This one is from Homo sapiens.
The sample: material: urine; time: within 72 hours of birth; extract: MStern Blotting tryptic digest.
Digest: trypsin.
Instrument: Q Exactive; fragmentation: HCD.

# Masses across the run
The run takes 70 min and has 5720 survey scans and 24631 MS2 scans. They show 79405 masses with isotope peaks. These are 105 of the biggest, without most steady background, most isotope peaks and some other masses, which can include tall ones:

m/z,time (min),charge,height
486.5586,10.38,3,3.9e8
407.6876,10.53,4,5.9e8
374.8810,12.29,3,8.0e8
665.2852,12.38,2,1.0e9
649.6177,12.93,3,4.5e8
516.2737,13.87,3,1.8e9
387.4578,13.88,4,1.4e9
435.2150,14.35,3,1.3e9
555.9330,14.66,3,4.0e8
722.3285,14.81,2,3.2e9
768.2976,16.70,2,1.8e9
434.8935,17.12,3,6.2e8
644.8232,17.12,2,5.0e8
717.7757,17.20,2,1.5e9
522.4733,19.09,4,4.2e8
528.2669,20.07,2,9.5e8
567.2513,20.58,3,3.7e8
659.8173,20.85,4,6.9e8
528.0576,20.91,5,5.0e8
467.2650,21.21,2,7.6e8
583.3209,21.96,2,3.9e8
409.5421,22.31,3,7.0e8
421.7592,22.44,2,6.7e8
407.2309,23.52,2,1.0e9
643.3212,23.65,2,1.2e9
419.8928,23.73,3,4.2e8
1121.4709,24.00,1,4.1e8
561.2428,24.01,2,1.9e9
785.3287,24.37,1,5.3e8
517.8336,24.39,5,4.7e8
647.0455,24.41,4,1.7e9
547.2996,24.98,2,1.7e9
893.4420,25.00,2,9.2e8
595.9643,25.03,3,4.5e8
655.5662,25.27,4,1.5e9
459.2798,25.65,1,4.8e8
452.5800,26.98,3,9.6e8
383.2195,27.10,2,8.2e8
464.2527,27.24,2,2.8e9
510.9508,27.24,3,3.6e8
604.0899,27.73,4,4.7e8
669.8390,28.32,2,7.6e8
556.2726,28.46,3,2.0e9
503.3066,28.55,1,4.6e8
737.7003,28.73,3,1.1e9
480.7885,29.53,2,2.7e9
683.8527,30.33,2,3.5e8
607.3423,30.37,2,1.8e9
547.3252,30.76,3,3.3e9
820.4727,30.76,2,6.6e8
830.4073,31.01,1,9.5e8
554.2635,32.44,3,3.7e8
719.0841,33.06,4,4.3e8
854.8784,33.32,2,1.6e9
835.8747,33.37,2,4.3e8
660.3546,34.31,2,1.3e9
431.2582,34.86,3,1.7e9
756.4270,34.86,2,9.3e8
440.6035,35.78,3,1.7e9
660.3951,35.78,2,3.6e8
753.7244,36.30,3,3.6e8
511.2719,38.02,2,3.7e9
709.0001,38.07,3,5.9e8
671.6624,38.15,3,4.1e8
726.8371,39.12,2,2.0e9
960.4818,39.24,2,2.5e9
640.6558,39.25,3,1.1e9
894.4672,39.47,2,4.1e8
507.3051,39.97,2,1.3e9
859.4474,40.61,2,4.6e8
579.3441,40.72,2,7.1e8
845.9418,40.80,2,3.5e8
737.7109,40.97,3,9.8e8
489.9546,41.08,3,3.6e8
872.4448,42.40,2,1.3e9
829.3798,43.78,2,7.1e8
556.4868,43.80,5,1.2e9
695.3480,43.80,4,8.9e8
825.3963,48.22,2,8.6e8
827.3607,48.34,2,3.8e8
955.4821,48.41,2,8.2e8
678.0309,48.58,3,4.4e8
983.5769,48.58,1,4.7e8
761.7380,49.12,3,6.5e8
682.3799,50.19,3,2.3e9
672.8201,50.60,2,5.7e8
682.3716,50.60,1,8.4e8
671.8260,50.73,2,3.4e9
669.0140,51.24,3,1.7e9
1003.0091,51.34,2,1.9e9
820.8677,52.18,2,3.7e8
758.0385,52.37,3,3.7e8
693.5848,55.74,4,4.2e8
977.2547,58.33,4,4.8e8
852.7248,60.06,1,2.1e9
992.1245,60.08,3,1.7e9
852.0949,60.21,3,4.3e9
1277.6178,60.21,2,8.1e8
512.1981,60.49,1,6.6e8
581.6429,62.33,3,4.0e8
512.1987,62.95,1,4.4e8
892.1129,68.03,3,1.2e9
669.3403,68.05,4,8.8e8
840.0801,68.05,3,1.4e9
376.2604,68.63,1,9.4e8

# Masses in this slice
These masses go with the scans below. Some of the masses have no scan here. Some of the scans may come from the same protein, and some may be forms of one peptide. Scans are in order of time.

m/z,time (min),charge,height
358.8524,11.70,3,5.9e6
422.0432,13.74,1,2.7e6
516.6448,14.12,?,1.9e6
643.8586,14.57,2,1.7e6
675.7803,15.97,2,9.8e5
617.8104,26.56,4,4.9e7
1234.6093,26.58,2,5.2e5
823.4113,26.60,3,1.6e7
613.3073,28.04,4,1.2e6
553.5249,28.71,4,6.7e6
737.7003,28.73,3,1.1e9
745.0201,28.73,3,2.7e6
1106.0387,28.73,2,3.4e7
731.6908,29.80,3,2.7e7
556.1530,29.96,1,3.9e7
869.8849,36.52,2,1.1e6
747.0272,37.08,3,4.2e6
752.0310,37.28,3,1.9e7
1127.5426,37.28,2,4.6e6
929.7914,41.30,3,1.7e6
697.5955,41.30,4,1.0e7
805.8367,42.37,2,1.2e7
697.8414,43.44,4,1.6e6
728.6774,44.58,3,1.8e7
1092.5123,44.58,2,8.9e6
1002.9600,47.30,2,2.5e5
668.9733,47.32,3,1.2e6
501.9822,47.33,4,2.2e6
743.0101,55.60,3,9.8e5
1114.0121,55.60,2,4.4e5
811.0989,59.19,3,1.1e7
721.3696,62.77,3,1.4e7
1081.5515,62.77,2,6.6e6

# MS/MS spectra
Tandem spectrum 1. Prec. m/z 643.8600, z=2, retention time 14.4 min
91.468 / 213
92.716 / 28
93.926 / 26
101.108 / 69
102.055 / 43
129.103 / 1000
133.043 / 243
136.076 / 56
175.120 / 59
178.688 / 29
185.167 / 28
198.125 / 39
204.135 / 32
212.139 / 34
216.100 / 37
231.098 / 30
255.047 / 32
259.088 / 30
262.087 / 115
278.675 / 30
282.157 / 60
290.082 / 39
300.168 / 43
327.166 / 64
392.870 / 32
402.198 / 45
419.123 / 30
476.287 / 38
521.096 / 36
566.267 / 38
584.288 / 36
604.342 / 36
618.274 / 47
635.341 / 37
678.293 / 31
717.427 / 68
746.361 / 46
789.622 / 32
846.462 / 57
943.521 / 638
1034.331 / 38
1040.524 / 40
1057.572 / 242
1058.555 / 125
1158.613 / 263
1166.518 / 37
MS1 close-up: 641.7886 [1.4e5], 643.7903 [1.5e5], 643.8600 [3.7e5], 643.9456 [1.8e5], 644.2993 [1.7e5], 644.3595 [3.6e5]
Sequences that fit:
1. KTNPEIQSTLR [99%]
Peaks accounted for:
101.108	a1
102.055	imm(E)
175.120	y1
212.139	b2-H2O
327.166	b3-NH3
476.287	y4
604.342	y5
635.341	parent-NH3++
717.427	y6
846.462	y7
943.521	y8
1040.524	y9-NH3
1057.572	y9
1158.613	y10

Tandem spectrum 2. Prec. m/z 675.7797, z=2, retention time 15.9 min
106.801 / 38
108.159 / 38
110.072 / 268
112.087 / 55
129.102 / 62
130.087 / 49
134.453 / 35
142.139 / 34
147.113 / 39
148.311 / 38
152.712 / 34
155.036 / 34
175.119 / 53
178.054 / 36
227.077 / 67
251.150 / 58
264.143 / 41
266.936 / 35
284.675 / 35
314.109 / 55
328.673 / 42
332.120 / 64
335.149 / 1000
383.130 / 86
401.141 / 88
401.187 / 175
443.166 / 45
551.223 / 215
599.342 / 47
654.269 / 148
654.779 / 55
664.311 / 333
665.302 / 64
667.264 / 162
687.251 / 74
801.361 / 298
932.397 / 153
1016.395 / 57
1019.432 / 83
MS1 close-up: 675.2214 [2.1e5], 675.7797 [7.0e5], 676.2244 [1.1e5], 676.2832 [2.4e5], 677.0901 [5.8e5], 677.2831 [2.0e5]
Sequences that fit:
1. [Carbamyl]-SNSSMHITDC[Carbamidomethyl]R [90%]
Peaks accounted for:
110.072	imm(H)
112.087	imm(R-NH3)
175.119	y1
227.077	b2-H2O
251.150	int HI
314.109	b3-H2O
332.120	b3
335.149	y2
401.141	b4-H2O
401.187	y6++
551.223	y4
664.311	y5
667.264	parent-NH3++
687.251	b6
801.361	y6
932.397	y7
1016.395	b9
1019.432	y8

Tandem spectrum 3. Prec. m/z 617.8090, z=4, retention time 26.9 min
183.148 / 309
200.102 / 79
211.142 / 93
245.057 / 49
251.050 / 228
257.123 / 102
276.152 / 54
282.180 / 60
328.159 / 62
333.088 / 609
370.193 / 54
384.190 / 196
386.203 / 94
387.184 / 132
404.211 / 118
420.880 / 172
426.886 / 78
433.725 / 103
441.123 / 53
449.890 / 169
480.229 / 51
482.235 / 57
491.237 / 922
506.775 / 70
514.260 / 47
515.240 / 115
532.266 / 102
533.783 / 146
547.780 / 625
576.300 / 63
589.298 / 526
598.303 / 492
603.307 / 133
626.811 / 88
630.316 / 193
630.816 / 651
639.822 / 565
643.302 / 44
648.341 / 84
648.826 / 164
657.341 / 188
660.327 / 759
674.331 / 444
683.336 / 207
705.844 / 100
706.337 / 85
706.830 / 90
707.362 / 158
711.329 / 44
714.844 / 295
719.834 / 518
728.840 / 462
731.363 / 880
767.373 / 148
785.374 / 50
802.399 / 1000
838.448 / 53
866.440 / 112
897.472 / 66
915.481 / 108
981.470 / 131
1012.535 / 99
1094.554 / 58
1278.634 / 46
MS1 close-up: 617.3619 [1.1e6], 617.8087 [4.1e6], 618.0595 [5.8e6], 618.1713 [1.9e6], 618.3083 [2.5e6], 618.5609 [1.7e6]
Sequences that fit:
1. TRVTGDHVDLTTC[Carbamidomethyl]PLAAGAQQEK [99%]
Peaks accounted for:
183.148	int PL-CO
200.102	int AQ
211.142	int PL
257.123	int QQ
276.152	y2
282.180	int PLA
328.159	int AQQ
384.190	b7++
386.203	y3-H2O
387.184	y3-NH3
404.211	y3
433.725	b8++
482.235	b9-H2O++
491.237	b9++
506.775	y10++
514.260	y4-H2O
515.240	y4-NH3
532.266	y4
547.780	b10++
589.298	b11-H2O++
598.303	b11++
603.307	y5
630.316	b6
639.822	b12-H2O++
643.302	y6-NH3
648.826	b12++
660.327	y6
719.834	b13-H2O++
728.840	b13++
731.363	y7
767.373	b7
785.374	y8-NH3
802.399	y8
838.448	a8
866.440	b8
897.472	y9-H2O
915.481	y9
981.470	b9
1012.535	y10
1094.554	b10
1278.634	b12-H2O

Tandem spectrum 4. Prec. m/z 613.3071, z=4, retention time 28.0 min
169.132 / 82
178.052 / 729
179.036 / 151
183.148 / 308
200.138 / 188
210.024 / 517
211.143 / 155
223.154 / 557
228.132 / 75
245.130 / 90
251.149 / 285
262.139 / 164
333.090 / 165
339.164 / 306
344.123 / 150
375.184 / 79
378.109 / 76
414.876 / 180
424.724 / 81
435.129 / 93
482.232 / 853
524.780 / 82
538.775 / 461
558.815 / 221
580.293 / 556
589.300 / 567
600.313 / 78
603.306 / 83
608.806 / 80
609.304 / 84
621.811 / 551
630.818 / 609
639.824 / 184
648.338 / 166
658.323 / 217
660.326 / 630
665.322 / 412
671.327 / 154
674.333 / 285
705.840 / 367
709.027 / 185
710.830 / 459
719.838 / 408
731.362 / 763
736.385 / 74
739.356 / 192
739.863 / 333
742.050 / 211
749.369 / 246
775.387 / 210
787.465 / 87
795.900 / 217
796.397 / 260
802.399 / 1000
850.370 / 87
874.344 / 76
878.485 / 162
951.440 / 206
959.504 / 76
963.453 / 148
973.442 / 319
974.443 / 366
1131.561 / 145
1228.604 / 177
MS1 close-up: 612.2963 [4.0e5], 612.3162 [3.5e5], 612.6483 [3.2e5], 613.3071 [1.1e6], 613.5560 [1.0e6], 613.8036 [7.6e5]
Compared with scan 3, this peptide measures about 18.01 Da lighter. Shared peaks include that scan's y5, y6, y7 and y8. Moved by the same mass, divided by the ion's charge: that scan's b7 to 749.369, b7++ to 375.184, b8++ to 424.724, b9 to 963.453, b9++ to 482.232.
Sequences that fit:
1. TRVTGD[Dehydrated]HVDLTTC[Carbamidomethyl]PLAAGAQQEK [50%]
2. T[Dehydrated]RVTGDHVDLTTC[Carbamidomethyl]PLAAGAQQEK [15%]
3. TRVT[Dehydrated]GDHVDLTTC[Carbamidomethyl]PLAAGAQQEK [15%]
Peaks accounted for, taking the likeliest candidate:
183.148	int PL-CO
211.143	int PL
375.184	b7++
424.724	b8++
482.232	b9++
538.775	b10++
580.293	b11-H2O++
589.300	b11++
603.306	y5
608.806	parent-H2O++++
630.818	b12-H2O++
639.824	b12++
660.326	y6
710.830	b13-H2O++
719.838	b13++
731.362	y7
749.369	b7
802.399	y8
963.453	b9

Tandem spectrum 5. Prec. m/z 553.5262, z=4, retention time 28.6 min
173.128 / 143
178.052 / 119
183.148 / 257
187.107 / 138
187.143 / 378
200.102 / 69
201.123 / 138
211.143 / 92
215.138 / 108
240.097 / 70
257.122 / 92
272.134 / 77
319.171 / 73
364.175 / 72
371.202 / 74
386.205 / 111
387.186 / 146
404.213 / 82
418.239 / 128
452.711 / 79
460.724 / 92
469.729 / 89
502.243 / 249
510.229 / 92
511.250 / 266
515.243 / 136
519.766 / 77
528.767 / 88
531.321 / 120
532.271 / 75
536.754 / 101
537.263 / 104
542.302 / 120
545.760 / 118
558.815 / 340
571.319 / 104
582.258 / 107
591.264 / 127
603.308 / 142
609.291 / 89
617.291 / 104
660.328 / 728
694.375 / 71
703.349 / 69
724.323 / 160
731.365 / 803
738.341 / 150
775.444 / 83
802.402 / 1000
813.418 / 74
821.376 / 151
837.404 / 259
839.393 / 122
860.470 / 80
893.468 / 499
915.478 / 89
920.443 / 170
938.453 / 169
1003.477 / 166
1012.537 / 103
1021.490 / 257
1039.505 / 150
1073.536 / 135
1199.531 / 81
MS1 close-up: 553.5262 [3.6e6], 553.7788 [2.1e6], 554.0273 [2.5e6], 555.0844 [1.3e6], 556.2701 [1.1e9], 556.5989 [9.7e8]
Compared with scan 3, this peptide measures about 257.13 Da lighter. Recurring here: scan 3's y3, y4, y5, y6, y7, y8, y9 and y10. Moved by the same mass, divided by the ion's charge: scan 3's b9 to 724.323 (b7 here), b10 to 837.404 (b8 here), b11++ to 469.729 (b9++ here).
Sequences that fit:
1. VTGDHVDLTTC[Carbamidomethyl]PLAAGAQQEK [90%]
Peaks accounted for:
173.128	a2
183.148	int PL-CO
187.143	int LT-CO
200.102	int AQ
201.123	b2
211.143	int PL
215.138	int LT
257.122	int QQ
386.205	y3-H2O
387.186	y3-NH3
404.213	y3
460.724	b9-H2O++
469.729	b9++
510.229	b5
511.250	b10-H2O++
515.243	y4-NH3
532.271	y4
591.264	b11-H2O++
603.308	y5
609.291	b6
660.328	y6
724.323	b7
731.365	y7
802.402	y8
837.404	b8
915.478	y9
920.443	b9-H2O
938.453	b9
1012.537	y10
1021.490	b10-H2O
1039.505	b10
1199.531	b11

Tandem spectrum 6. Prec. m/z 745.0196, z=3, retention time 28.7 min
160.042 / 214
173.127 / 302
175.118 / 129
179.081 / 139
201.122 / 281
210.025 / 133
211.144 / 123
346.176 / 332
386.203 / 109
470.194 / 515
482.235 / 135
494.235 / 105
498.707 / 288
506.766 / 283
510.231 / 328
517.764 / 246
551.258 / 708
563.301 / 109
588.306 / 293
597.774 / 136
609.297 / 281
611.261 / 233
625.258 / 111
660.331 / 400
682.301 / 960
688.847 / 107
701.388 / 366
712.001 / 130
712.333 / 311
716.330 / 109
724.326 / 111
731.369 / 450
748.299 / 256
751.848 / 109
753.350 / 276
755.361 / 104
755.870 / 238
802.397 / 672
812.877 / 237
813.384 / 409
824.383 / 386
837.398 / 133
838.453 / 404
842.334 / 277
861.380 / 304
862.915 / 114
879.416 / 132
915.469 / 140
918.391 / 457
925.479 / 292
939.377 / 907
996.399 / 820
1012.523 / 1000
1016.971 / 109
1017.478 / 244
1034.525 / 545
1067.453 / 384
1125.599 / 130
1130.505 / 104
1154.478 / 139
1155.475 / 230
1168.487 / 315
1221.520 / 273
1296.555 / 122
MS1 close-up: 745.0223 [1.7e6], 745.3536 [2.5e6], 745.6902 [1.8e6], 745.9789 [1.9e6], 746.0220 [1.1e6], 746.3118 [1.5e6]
Sequences that fit: no reliable match

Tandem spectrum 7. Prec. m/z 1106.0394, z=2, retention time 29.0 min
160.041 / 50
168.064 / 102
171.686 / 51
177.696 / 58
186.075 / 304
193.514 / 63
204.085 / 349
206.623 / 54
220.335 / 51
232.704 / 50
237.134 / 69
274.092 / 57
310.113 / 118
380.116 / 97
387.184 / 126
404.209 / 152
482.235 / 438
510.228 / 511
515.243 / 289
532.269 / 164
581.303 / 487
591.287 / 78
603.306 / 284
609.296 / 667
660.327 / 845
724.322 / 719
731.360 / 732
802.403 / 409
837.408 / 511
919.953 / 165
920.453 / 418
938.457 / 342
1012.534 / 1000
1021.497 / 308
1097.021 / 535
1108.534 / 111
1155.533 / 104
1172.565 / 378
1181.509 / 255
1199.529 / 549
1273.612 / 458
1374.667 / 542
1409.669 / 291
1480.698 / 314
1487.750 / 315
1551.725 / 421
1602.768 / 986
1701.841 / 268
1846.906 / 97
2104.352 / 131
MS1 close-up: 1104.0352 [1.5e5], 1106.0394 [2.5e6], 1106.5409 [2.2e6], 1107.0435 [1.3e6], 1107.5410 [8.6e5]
Same neutral mass as scan 5, in a different charge state and at about the same time. Recurring here: that scan's b11, y3, y4, y5, y6, y7, y8 and y10.
Sequences that fit:
1. VTGDHVDLTTC[Carbamidomethyl]PLAAGAQQEK [99%]
Peaks accounted for:
237.134	int HV
310.113	int GDH
387.184	y3-NH3
404.209	y3
482.235	a5
510.228	b5
515.243	y4-NH3
532.269	y4
581.303	a6
591.287	b6-H2O
603.306	y5
609.296	b6
660.327	y6
724.322	b7
731.360	y7
802.403	y8
837.408	b8
919.953	y17++
920.453	b9-H2O
938.457	b9
1012.534	y10
1021.497	b10-H2O
1097.021	parent-H2O++
1155.533	y11-NH3
1172.565	y11
1181.509	b11-H2O
1199.529	b11
1273.612	y12
1374.667	y13
1409.669	b13
1480.698	b14
1487.750	y14
1551.725	b15
1602.768	y15
1701.841	y16

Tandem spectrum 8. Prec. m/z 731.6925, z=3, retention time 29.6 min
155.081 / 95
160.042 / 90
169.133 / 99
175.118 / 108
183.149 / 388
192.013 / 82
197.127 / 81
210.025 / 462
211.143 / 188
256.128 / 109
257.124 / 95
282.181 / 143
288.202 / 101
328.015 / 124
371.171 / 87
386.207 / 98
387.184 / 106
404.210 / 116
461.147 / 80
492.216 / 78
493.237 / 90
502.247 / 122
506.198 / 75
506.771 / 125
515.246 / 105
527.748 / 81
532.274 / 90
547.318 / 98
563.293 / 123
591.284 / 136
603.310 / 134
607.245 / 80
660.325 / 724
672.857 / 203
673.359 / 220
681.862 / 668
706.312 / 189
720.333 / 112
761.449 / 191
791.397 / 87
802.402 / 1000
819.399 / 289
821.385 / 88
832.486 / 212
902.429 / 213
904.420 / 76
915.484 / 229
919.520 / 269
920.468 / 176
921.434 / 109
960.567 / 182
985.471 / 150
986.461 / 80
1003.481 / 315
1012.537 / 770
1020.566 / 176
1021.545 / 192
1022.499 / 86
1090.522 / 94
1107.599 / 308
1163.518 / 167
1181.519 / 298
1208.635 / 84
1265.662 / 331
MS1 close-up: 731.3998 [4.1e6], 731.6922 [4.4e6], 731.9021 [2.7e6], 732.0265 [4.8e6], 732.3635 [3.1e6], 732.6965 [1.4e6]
Compared with scan 7, this peptide measures about 18.01 Da lighter. Shared peaks include scan 7's y3, y4, y5, y6, y8 and y10. Moved by the same mass: scan 7's b5 to 492.216, b6 to 591.284, b7 to 706.312, b8 to 819.399, b11 to 1181.519.
Sequences that fit:
1. VTGD[Dehydrated]HVDLTTC[Carbamidomethyl]PLAAGAQQEK [65%]
2. VT[Dehydrated]GDHVDLTTC[Carbamidomethyl]PLAAGAQQEK [20%]
Peaks accounted for, taking the likeliest candidate:
183.149	int PL-CO
211.143	int PL
257.124	int QQ
282.181	int PLA
371.171	int C[Carbamidomethyl]PL
386.207	y3-H2O
387.184	y3-NH3
404.210	y3
492.216	b5
502.247	b10-H2O++
506.771	y10++
515.246	y4-NH3
532.274	y4
563.293	a6
591.284	b6
603.310	y5
660.325	y6
706.312	b7
791.397	a8
802.402	y8
819.399	b8
902.429	b9-H2O
915.484	y9
1003.481	b10-H2O
1012.537	y10
1163.518	b11-H2O
1181.519	b11

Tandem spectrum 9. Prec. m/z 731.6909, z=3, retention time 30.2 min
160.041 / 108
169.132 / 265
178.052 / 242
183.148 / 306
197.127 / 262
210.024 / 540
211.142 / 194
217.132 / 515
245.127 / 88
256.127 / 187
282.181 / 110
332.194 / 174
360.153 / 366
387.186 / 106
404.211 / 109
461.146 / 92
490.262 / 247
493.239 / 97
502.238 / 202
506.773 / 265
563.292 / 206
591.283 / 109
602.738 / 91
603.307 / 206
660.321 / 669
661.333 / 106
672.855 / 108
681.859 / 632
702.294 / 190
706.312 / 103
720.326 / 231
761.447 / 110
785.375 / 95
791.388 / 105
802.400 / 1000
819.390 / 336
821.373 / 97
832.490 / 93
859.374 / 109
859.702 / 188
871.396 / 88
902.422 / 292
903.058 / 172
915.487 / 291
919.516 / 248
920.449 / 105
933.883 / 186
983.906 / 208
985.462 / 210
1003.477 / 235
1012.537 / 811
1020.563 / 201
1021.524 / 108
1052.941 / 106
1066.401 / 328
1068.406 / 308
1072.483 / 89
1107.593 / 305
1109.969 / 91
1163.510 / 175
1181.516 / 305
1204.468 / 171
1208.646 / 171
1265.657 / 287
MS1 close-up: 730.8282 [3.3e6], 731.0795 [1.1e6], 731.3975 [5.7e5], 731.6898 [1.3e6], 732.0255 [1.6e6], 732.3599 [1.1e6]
Relative to scan 7, this peptide measures about 18.01 Da lighter. Recurring here: that scan's y3, y5, y6, y8 and y10. Shifted by that mass: that scan's b6 to 591.283, b7 to 706.312, b8 to 819.390, b9 to 920.449, b11 to 1181.516.
Sequences that fit:
1. VTGD[Dehydrated]HVDLTTC[Carbamidomethyl]PLAAGAQQEK [55%]
2. VT[Dehydrated]GDHVDLTTC[Carbamidomethyl]PLAAGAQQEK [15%]
3. VTGDHVD[Dehydrated]LTTC[Carbamidomethyl]PLAAGAQQEK [10%]
Peaks accounted for, taking the likeliest candidate:
282.181	int PLA
387.186	y3-NH3
404.211	y3
502.238	b10-H2O++
506.773	y10++
563.292	a6
591.283	b6
603.307	y5
660.321	y6
706.312	b7
785.375	y8-NH3
802.400	y8
819.390	b8
902.422	b9-H2O
915.487	y9
920.449	b9
1003.477	b10-H2O
1012.537	y10
1163.510	b11-H2O
1181.516	b11

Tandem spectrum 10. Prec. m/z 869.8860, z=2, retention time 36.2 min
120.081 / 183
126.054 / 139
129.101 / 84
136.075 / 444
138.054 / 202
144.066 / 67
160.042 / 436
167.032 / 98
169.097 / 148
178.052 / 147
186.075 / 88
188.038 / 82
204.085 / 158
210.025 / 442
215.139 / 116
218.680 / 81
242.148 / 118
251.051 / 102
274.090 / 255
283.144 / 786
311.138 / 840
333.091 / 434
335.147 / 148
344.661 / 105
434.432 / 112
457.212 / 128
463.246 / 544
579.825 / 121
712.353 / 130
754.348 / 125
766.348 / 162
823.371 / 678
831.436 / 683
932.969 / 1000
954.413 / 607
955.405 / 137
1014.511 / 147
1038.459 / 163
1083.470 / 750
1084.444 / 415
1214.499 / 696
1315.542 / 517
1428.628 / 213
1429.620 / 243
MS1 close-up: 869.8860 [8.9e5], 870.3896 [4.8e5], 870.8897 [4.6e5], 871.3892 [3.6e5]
Sequences that fit:
1. YFLTMEMGSTDC[Carbamidomethyl]RK [99%]
Peaks accounted for:
120.081	imm(F)
129.101	y1-H2O
136.075	imm(Y)
215.139	int LT
283.144	a2
311.138	b2
463.246	y3
766.348	y6
823.371	y7
954.413	y8
955.405	b8-H2O
1083.470	y9
1214.499	y10
1315.542	y11
1428.628	y12
1429.620	y12 13C

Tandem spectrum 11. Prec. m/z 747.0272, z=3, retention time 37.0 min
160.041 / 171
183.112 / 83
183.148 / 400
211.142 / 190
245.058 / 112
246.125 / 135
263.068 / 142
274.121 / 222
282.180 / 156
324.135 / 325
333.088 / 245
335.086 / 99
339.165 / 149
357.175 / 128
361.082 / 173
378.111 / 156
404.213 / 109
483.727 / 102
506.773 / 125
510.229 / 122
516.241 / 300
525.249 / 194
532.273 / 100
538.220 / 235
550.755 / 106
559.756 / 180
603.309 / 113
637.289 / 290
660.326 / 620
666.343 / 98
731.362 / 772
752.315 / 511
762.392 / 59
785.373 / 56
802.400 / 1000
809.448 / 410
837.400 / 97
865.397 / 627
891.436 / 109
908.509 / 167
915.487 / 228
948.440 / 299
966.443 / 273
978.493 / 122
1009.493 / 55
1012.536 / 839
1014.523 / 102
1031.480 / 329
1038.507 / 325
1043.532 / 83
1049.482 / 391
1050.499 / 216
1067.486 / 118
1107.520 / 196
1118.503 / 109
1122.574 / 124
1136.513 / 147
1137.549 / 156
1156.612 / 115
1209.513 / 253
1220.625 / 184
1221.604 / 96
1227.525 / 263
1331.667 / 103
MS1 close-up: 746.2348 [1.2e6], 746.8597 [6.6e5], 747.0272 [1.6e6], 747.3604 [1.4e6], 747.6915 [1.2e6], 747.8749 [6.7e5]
Sequences that fit:
1. [Formyl]-VTGDHVDLTTC[Carbamidomethyl]PLAAGAQQEK [25%]
2. VT[Formyl]GDHVDLTTC[Carbamidomethyl]PLAAGAQQEK [15%]
Peaks accounted for, taking the likeliest candidate:
183.148	int PL-CO
211.142	int PL
282.180	int PLA
357.175	y7-H2O++
404.213	y3
483.727	b9++
506.773	y10++
510.229	a5
525.249	b10-H2O++
532.273	y4
538.220	b5
603.309	y5
637.289	b6
660.326	y6
731.362	y7
752.315	b7
785.373	y8-NH3
802.400	y8
837.400	a8
865.397	b8
915.487	y9
948.440	b9-H2O
966.443	b9
1012.536	y10
1049.482	b10-H2O
1067.486	b10
1209.513	b11-H2O
1227.525	b11

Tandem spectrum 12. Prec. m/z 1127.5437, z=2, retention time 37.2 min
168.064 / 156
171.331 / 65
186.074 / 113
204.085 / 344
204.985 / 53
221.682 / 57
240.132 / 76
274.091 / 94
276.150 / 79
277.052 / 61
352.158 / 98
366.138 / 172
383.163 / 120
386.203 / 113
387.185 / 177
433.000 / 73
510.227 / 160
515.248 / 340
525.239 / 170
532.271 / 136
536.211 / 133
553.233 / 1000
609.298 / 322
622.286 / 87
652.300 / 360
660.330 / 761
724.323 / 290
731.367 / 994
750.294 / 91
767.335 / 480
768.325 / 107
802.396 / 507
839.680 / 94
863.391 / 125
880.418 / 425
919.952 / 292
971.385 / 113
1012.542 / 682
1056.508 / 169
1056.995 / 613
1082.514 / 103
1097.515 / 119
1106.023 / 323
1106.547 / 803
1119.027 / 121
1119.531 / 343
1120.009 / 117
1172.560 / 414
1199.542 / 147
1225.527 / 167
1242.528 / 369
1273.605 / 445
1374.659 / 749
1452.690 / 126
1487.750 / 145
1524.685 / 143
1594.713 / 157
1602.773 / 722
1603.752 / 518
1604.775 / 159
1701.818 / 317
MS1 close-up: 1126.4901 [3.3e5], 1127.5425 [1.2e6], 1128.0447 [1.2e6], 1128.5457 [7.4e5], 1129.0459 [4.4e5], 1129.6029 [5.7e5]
Against scan 5, the neutral mass is about 43.00 Da heavier. Shared peaks include scan 5's y4, y6, y7, y8 and y10. Moved by the same mass: that scan's b5 to 553.233, b6 to 652.300, b7 to 767.335, b8 to 880.418, b10 to 1082.514.
Sequences that fit:
1. [Carbamyl]-VTGDHVDLTTC[Carbamidomethyl]PLAAGAQQEK [90%]
Peaks accounted for:
276.150	y2
352.158	int DHV
386.203	y3-H2O
387.185	y3-NH3
515.248	y4-NH3
525.239	a5
532.271	y4
553.233	b5
652.300	b6
660.330	y6
731.367	y7
767.335	b7
802.396	y8
880.418	b8
919.952	y17++
1012.542	y10
1056.508	y20++
1082.514	b10
1119.027	parent-NH3++
1172.560	y11
1242.528	b11
1273.605	y12
1374.659	y13
1452.690	b13
1487.750	y14
1602.773	y15
1701.818	y16

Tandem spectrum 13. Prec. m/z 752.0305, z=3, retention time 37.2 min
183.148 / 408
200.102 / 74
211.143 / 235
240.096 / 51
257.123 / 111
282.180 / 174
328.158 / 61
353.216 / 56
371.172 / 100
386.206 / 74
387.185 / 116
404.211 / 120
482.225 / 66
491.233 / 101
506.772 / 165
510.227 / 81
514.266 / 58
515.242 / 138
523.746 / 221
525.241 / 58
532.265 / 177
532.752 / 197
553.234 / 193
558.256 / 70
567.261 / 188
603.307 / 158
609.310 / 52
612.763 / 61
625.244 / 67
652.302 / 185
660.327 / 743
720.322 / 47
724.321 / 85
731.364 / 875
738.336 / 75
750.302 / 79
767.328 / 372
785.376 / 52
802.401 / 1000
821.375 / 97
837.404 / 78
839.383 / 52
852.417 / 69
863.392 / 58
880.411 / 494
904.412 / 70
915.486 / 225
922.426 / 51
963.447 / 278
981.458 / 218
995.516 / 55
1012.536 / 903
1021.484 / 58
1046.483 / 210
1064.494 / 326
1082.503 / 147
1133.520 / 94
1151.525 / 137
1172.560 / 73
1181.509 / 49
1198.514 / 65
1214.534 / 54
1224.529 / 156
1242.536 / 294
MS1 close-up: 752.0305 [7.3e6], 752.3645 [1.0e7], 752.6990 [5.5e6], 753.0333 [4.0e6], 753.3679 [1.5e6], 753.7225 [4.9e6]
Same neutral mass as scan 12, at another charge and at about the same time. The peaks in common include that scan's b10, b11, y4, y6, y7, y8, y10 and y11.
Sequences that fit:
1. [Carbamyl]-VTGDHVDLTTC[Carbamidomethyl]PLAAGAQQEK [75%]
Peaks accounted for:
183.148	int PL-CO
200.102	int AQ
211.143	int PL
257.123	int QQ
282.180	int PLA
328.158	int AQQ
353.216	int PLAA
371.172	int C[Carbamidomethyl]PL
387.185	y3-NH3
404.211	y3
482.225	b9-H2O++
491.233	b9++
506.772	y10++
515.242	y4-NH3
525.241	a5
532.265	y4
532.752	b10-H2O++
553.234	b5
603.307	y5
612.763	b11-H2O++
652.302	b6
660.327	y6
731.364	y7
767.328	b7
785.376	y8-NH3
802.401	y8
852.417	a8
880.411	b8
915.486	y9
963.447	b9-H2O
981.458	b9
995.516	y10-NH3
1012.536	y10
1064.494	b10-H2O
1082.503	b10
1172.560	y11
1214.534	a11
1224.529	b11-H2O
1242.536	b11

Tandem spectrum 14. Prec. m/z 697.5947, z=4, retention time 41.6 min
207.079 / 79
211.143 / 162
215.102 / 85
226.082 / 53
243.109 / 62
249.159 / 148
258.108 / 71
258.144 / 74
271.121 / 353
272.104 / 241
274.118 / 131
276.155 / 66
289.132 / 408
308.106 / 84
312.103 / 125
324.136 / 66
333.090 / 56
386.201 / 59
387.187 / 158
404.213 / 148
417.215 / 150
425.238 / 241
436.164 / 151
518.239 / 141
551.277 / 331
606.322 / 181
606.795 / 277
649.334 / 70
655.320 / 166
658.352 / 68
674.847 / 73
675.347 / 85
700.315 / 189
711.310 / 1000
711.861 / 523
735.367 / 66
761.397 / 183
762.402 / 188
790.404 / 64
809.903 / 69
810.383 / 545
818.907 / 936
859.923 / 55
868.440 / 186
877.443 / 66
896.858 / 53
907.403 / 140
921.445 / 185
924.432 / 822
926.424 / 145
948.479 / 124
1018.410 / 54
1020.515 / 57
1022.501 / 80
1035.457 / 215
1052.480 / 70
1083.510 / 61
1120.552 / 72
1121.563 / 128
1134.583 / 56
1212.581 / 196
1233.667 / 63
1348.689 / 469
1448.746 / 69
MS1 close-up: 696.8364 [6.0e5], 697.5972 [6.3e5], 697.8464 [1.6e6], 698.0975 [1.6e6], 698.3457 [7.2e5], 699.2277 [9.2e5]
Sequences that fit:
1. C[Carbamidomethyl]KPVNTFVHEPLVDVQNVC[Carbamidomethyl]FQEK [99%]
Peaks accounted for:
211.143	int PL
215.102	int VD
243.109	int QN
258.108	int QE
258.144	y2-H2O
271.121	b2-H2O
272.104	b2-NH3
276.155	y2
289.132	b2
308.106	int C[Carbamidomethyl]F
386.201	y3-H2O
387.187	y3-NH3
404.213	y3
425.238	int PLVD
436.164	int C[Carbamidomethyl]FQ
551.277	y4
606.795	b10++
655.320	b11++
658.352	int PVNTFV
711.310	y5
711.861	b12++
761.397	b13++
809.903	b14-H2O++
810.383	y6
818.907	b14++
859.923	b15-NH3++
868.440	b15++
907.403	y7-NH3
921.445	y15++
924.432	y7
1035.457	y8-NH3
1052.480	y8
1212.581	b10

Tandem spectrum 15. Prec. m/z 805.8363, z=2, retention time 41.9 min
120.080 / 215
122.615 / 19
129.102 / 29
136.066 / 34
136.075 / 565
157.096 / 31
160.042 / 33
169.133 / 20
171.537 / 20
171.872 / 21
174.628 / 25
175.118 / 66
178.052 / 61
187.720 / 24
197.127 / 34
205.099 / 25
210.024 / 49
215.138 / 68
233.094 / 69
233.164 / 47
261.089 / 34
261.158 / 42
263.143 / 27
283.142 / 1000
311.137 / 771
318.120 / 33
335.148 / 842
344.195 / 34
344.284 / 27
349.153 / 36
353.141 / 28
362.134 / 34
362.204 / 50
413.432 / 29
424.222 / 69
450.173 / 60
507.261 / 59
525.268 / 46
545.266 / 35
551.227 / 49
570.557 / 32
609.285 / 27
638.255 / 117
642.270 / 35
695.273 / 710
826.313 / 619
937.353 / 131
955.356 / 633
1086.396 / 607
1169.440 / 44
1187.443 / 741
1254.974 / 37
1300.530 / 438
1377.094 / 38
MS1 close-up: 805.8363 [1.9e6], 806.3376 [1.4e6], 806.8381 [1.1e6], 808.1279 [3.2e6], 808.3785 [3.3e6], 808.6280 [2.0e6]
Relative to scan 10, this peptide measures about 128.10 Da lighter. The peaks in common include scan 10's b2. Moved by the same mass: that scan's y3 to 335.148 (y2 here), y6 to 638.255 (y5 here), y7 to 695.273 (y6 here), y8 to 826.313 (y7 here), y9 to 955.356 (y8 here).
Sequences that fit:
1. YFLTMEMGSTDC[Carbamidomethyl]R [99%]
Peaks accounted for:
120.080	imm(F)
136.075	imm(Y)
175.118	y1
197.127	int LT-H2O
205.099	int TM-CO
215.138	int LT
233.094	int TM
233.164	int FL-CO
261.089	int ME
261.158	int FL
283.142	a2
311.137	b2
318.120	y2-NH3
335.148	y2
344.195	int FLT-H2O
362.134	int TME
362.204	int FLT
424.222	b3
450.173	y3
507.261	b4-H2O
525.268	b4
638.255	y5
695.273	y6
826.313	y7
937.353	y8-H2O
955.356	y8
1086.396	y9
1169.440	y10-H2O
1187.443	y10
1300.530	y11

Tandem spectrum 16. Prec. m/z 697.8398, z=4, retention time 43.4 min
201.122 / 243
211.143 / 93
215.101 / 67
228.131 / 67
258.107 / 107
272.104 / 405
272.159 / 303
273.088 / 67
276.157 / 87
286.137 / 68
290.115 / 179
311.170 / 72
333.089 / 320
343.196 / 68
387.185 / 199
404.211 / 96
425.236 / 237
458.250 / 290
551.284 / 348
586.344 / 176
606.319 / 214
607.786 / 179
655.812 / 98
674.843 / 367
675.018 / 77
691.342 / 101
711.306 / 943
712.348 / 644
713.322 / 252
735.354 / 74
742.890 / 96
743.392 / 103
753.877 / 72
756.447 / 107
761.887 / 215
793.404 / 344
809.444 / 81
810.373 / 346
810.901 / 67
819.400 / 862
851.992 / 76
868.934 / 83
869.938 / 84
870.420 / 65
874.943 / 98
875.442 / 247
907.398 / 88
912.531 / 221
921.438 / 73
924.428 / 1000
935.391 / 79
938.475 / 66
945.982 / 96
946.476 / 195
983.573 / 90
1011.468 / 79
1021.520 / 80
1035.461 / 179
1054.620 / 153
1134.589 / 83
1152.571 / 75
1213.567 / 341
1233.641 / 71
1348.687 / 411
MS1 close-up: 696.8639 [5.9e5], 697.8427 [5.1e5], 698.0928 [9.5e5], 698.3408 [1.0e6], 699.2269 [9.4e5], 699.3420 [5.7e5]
Compared with scan 14, this peptide measures about 0.98 Da heavier. Recurring here: scan 14's y2, y3, y4, y5, y6, y7 and y15++. Shifted by that mass, divided by the ion's charge: that scan's b10 to 1213.567, b11++ to 655.812, b12++ to 712.348, b13++ to 761.887, b14++ to 819.400.
Sequences that fit:
1. C[Carbamidomethyl]KPVN[Deamidated]TFVHEPLVDVQNVC[Carbamidomethyl]FQEK [65%]
Peaks accounted for:
211.143	int PL
215.101	int VN[Deamidated]
228.131	int VQ
258.107	int QE
272.104	b2-NH3
276.157	y2
387.185	y3-NH3
404.211	y3
425.236	int PLVD
551.284	y4
655.812	b11++
711.306	y5
712.348	b12++
761.887	b13++
810.373	y6
810.901	b14-NH3++
819.400	b14++
868.934	b15++
907.398	y7-NH3
921.438	y15++
924.428	y7
1035.461	y8-NH3
1152.571	y19++
1213.567	b10

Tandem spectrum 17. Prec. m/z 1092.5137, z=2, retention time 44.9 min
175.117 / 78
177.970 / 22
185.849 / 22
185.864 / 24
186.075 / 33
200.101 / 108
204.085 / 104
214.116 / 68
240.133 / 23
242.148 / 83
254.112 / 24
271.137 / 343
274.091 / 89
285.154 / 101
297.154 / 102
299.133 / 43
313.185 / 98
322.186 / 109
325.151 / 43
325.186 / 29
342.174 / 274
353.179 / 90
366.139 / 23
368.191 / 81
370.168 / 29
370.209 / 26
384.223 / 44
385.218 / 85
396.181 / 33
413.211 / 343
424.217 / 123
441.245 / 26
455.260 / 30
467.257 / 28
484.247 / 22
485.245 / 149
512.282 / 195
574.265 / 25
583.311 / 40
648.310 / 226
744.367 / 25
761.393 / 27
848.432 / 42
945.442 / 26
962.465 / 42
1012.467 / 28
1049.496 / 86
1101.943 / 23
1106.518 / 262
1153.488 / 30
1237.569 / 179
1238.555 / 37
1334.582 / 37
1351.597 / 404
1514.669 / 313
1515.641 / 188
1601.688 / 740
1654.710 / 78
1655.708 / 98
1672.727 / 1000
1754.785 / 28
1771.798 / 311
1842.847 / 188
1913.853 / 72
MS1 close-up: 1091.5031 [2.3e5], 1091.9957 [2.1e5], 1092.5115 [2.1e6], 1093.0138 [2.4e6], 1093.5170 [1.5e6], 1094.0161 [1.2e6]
Sequences that fit:
1. AAQAAVASYNMGSNSIYYFR [99%]
Peaks accounted for:
175.117	y1
200.101	int AQ
242.148	int AAV
254.112	b3-NH3
271.137	b3
313.185	int AAVA
322.186	y2
325.151	b4-NH3
342.174	b4
385.218	a5
396.181	b5-NH3
413.211	b5
485.245	y3
512.282	b6
583.311	b7
648.310	y4
744.367	y5-NH3
761.393	y5
848.432	y6
945.442	y7-NH3
962.465	y7
1012.467	y18-H2O++
1049.496	y8
1106.518	y9
1237.569	y10
1334.582	y11-NH3
1351.597	y11
1514.669	y12
1601.688	y13
1654.710	y14-H2O
1655.708	y14-NH3
1672.727	y14
1754.785	y15-NH3
1771.798	y15
1842.847	y16
1913.853	y17

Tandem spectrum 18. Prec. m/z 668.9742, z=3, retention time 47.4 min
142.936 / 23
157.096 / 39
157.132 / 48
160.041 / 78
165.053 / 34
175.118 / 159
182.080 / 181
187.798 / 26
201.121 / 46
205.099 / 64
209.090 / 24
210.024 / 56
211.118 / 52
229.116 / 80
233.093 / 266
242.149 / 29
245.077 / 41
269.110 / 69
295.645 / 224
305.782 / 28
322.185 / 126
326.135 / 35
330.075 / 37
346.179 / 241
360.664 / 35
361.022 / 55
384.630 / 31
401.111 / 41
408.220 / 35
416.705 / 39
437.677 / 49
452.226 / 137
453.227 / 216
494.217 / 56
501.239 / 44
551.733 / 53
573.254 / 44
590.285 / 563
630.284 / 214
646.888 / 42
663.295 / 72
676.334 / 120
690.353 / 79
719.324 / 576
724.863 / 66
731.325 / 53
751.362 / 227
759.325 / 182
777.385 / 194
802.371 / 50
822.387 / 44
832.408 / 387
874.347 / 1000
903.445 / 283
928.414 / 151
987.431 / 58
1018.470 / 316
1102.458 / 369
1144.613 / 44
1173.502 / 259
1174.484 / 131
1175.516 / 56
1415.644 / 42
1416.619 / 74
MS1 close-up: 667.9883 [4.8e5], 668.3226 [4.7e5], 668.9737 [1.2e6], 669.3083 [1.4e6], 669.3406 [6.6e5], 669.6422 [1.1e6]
Sequences that fit:
1. AREGSEEDLDALEHMFR [99%]
Peaks accounted for:
175.118	y1
201.121	int DL-CO
211.118	b2-NH3
229.116	int DL
245.077	int ED
295.645	y4++
322.185	y2
416.705	y6++
437.677	b8++
452.226	y7++
453.227	y3
494.217	b9++
501.239	b5
551.733	b10++
573.254	y4-NH3
590.285	y4
630.284	b6
663.295	parent-NH3+++
719.324	y5
731.325	a7
759.325	b7
832.408	y6
874.347	b8
903.445	y7
987.431	b9
1018.470	y8
1102.458	b10
1173.502	b11

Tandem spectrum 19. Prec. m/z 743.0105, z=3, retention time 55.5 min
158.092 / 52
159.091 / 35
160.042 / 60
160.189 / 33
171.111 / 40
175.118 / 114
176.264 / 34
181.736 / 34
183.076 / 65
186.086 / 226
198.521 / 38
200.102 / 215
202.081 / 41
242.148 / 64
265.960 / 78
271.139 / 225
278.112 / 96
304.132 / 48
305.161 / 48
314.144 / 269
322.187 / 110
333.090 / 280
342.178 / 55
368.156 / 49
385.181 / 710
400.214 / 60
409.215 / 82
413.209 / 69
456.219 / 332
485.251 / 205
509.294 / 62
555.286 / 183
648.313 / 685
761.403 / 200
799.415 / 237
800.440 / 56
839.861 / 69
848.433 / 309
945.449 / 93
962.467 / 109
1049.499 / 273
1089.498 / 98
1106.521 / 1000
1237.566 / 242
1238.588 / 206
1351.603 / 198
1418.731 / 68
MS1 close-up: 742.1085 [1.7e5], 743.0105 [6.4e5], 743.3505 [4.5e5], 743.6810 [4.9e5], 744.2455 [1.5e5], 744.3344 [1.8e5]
Relative to scan 17, this peptide measures about 43.00 Da heavier. Recurring here: scan 17's y4, y5, y6, y7, y8, y9, y10 and y11. Shifted by that mass: scan 17's b4 to 385.181, b5 to 456.219, b6 to 555.286.
Sequences that fit:
1. [Carbamyl]-AAQAAVASYNMGSNSIYYFR [90%]
Peaks accounted for:
158.092	a2
171.111	int AV
175.118	y1
186.086	b2
200.102	int AQ
202.081	int SN
242.148	int AAV
271.139	int AQA
278.112	int YN
305.161	y2-NH3
314.144	b3
322.187	y2
342.178	int AQAA
368.156	b4-NH3
385.181	b4
456.219	b5
485.251	y3
555.286	b6
648.313	y4
761.403	y5
848.433	y6
945.449	y7-NH3
962.467	y7
1049.499	y8
1089.498	y9-NH3
1106.521	y9
1237.566	y10
1351.603	y11

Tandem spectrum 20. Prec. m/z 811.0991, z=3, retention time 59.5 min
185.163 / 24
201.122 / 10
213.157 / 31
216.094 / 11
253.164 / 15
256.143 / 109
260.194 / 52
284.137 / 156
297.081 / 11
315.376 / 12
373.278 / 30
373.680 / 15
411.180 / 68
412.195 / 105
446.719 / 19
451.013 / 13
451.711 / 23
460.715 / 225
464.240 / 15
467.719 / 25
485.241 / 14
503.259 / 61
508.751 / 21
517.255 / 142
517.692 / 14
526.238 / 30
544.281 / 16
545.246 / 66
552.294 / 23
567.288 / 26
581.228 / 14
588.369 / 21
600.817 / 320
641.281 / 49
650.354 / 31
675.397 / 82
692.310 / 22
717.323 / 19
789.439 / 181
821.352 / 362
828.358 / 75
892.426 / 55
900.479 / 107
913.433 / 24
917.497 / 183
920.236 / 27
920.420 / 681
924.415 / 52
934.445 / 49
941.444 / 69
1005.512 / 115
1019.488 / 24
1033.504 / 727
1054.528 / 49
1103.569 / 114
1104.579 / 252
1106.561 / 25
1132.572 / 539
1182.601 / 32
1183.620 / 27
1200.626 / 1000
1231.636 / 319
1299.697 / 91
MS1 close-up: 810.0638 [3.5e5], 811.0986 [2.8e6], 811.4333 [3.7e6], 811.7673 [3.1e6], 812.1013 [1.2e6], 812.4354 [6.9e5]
Sequences that fit:
1. LRC[Carbamidomethyl]DFEVLVVPWQNSSQLLK [99%]
Peaks accounted for:
185.163	int VL-CO
213.157	int VL
216.094	int SQ
253.164	b2-NH3
256.143	int PW-CO
260.194	y2
284.137	int PW
373.278	y3
411.180	b6++
412.195	int PWQ
451.711	b7-H2O++
460.715	b7++
517.255	b8++
526.238	int PWQN
545.246	b4
552.294	y9++
588.369	y5
600.817	y10++
650.354	y11++
675.397	y6
692.310	b5
789.439	y7
821.352	b6
892.426	a7
900.479	y8-NH3
917.497	y8
920.420	b7
1005.512	a8
1033.504	b8
1103.569	y9
1104.579	a9
1132.572	b9
1200.626	y10
1231.636	b10
1299.697	y11

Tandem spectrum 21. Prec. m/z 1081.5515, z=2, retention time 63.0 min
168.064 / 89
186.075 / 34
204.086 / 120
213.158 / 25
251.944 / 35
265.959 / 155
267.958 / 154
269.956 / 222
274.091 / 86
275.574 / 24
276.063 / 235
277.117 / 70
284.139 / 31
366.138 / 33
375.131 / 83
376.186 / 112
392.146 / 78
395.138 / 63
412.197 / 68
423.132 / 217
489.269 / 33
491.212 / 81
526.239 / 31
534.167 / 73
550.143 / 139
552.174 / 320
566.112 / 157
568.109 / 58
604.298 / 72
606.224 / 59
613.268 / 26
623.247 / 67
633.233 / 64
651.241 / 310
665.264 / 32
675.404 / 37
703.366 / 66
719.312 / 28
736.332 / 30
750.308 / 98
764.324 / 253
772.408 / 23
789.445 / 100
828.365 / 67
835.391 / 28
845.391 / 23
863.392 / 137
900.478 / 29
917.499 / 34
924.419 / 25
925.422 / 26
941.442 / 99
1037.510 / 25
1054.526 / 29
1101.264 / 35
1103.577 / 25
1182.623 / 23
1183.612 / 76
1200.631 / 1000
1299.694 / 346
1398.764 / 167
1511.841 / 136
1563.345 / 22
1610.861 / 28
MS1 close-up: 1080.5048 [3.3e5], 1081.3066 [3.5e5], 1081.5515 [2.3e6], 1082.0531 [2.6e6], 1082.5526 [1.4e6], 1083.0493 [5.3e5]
Relative to scan 20, this peptide measures about 269.19 Da lighter. Shared peaks include that scan's y6, y7, y8, y9, y10 and y11. Moved by the same mass: that scan's b4 to 276.063 (b2 here), b5 to 423.132 (b3 here), b6 to 552.174 (b4 here), b7 to 651.241 (b5 here), b8 to 764.324 (b6 here).
Sequences that fit:
1. C[Carbamidomethyl]DFEVLVVPWQNSSQLLK [99%]
Peaks accounted for:
213.158	int VL
276.063	b2
277.117	int FE
284.139	int PW
376.186	int FEV
392.146	int DFE
395.138	a3
412.197	int PWQ
423.132	b3
489.269	int FEVL
491.212	int DFEV
526.239	int PWQN
534.167	b4-H2O
552.174	b4
613.268	int PWQNS
623.247	a5
633.233	b5-H2O
651.241	b5
675.404	y6
736.332	a6
764.324	b6
789.445	y7
835.391	a7
863.392	b7
900.478	y8-NH3
917.499	y8
1103.577	y9
1182.623	y10-H2O
1183.612	y10-NH3
1200.631	y10
1299.694	y11
1398.764	y12
1511.841	y13

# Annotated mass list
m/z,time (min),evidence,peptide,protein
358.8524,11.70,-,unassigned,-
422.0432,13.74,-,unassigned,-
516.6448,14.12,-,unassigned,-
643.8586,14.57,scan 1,KTNPEIQSTLR,"CASP14, a contaminant"
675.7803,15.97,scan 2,[Carbamyl]-SNSSMHITDC[Carbamidomethyl]R,RNASE1
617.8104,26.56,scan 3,TRVTGDHVDLTTC[Carbamidomethyl]PLAAGAQQEK,CST6
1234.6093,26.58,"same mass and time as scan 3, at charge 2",TRVTGDHVDLTTC[Carbamidomethyl]PLAAGAQQEK,CST6
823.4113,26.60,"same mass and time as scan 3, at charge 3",TRVTGDHVDLTTC[Carbamidomethyl]PLAAGAQQEK,CST6
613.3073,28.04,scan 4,TRVTGD[Dehydrated]HVDLTTC[Carbamidomethyl]PLAAGAQQEK (site uncertain),CST6
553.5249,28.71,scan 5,VTGDHVDLTTC[Carbamidomethyl]PLAAGAQQEK,CST6
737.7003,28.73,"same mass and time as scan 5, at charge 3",VTGDHVDLTTC[Carbamidomethyl]PLAAGAQQEK,CST6
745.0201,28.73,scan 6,unassigned,-
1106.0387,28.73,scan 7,VTGDHVDLTTC[Carbamidomethyl]PLAAGAQQEK,CST6
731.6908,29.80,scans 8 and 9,VTGD[Dehydrated]HVDLTTC[Carbamidomethyl]PLAAGAQQEK (site uncertain),CST6
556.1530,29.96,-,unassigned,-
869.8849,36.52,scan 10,YFLTMEMGSTDC[Carbamidomethyl]RK,CST6
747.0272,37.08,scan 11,[Formyl]-VTGDHVDLTTC[Carbamidomethyl]PLAAGAQQEK (only a guess),"CST6, if the peptide is right"
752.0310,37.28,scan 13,[Carbamyl]-VTGDHVDLTTC[Carbamidomethyl]PLAAGAQQEK (uncertain),"CST6, if the peptide is right"
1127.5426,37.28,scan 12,[Carbamyl]-VTGDHVDLTTC[Carbamidomethyl]PLAAGAQQEK,CST6
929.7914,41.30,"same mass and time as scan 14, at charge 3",C[Carbamidomethyl]KPVNTFVHEPLVDVQNVC[Carbamidomethyl]FQEK,RNASE1
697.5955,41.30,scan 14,C[Carbamidomethyl]KPVNTFVHEPLVDVQNVC[Carbamidomethyl]FQEK,RNASE1
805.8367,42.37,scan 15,YFLTMEMGSTDC[Carbamidomethyl]R,CST6
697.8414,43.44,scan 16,C[Carbamidomethyl]KPVN[Deamidated]TFVHEPLVDVQNVC[Carbamidomethyl]FQEK (uncertain),"RNASE1, if the peptide is right"
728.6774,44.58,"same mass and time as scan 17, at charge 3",AAQAAVASYNMGSNSIYYFR,CST6
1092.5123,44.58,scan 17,AAQAAVASYNMGSNSIYYFR,CST6
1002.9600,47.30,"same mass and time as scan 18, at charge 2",AREGSEEDLDALEHMFR,"CASP14, a contaminant"
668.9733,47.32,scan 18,AREGSEEDLDALEHMFR,"CASP14, a contaminant"
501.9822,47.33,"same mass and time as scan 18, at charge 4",AREGSEEDLDALEHMFR,"CASP14, a contaminant"
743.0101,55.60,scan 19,[Carbamyl]-AAQAAVASYNMGSNSIYYFR,CST6
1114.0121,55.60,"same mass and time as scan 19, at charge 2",[Carbamyl]-AAQAAVASYNMGSNSIYYFR,CST6
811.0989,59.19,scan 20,LRC[Carbamidomethyl]DFEVLVVPWQNSSQLLK,CST6
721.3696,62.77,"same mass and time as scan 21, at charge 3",C[Carbamidomethyl]DFEVLVVPWQNSSQLLK,CST6
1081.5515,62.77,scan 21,C[Carbamidomethyl]DFEVLVVPWQNSSQLLK,CST6

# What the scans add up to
- Scans 1 and 18: 2 peptides of Caspase-14 (CASP14, P31944), a common contaminant. These scans cover residues 28-44 and 226-236 of its 242 residues.
- Scans 2 and 14: 2 peptides of Ribonuclease pancreatic (RNASE1, P07998). These scans cover residues 68-90 and 103-113 of its 156 residues. Scan 16 may belong here too.
- Scans 3, 4, 5, 7, 8, 9, 10, 12, 15, 17, 19, 20 and 21: 7 peptides of Cystatin-M (CST6, Q15828). These scans cover residues 51-70 and 87-143 of its 149 residues. Scans 11 and 13 may belong here too.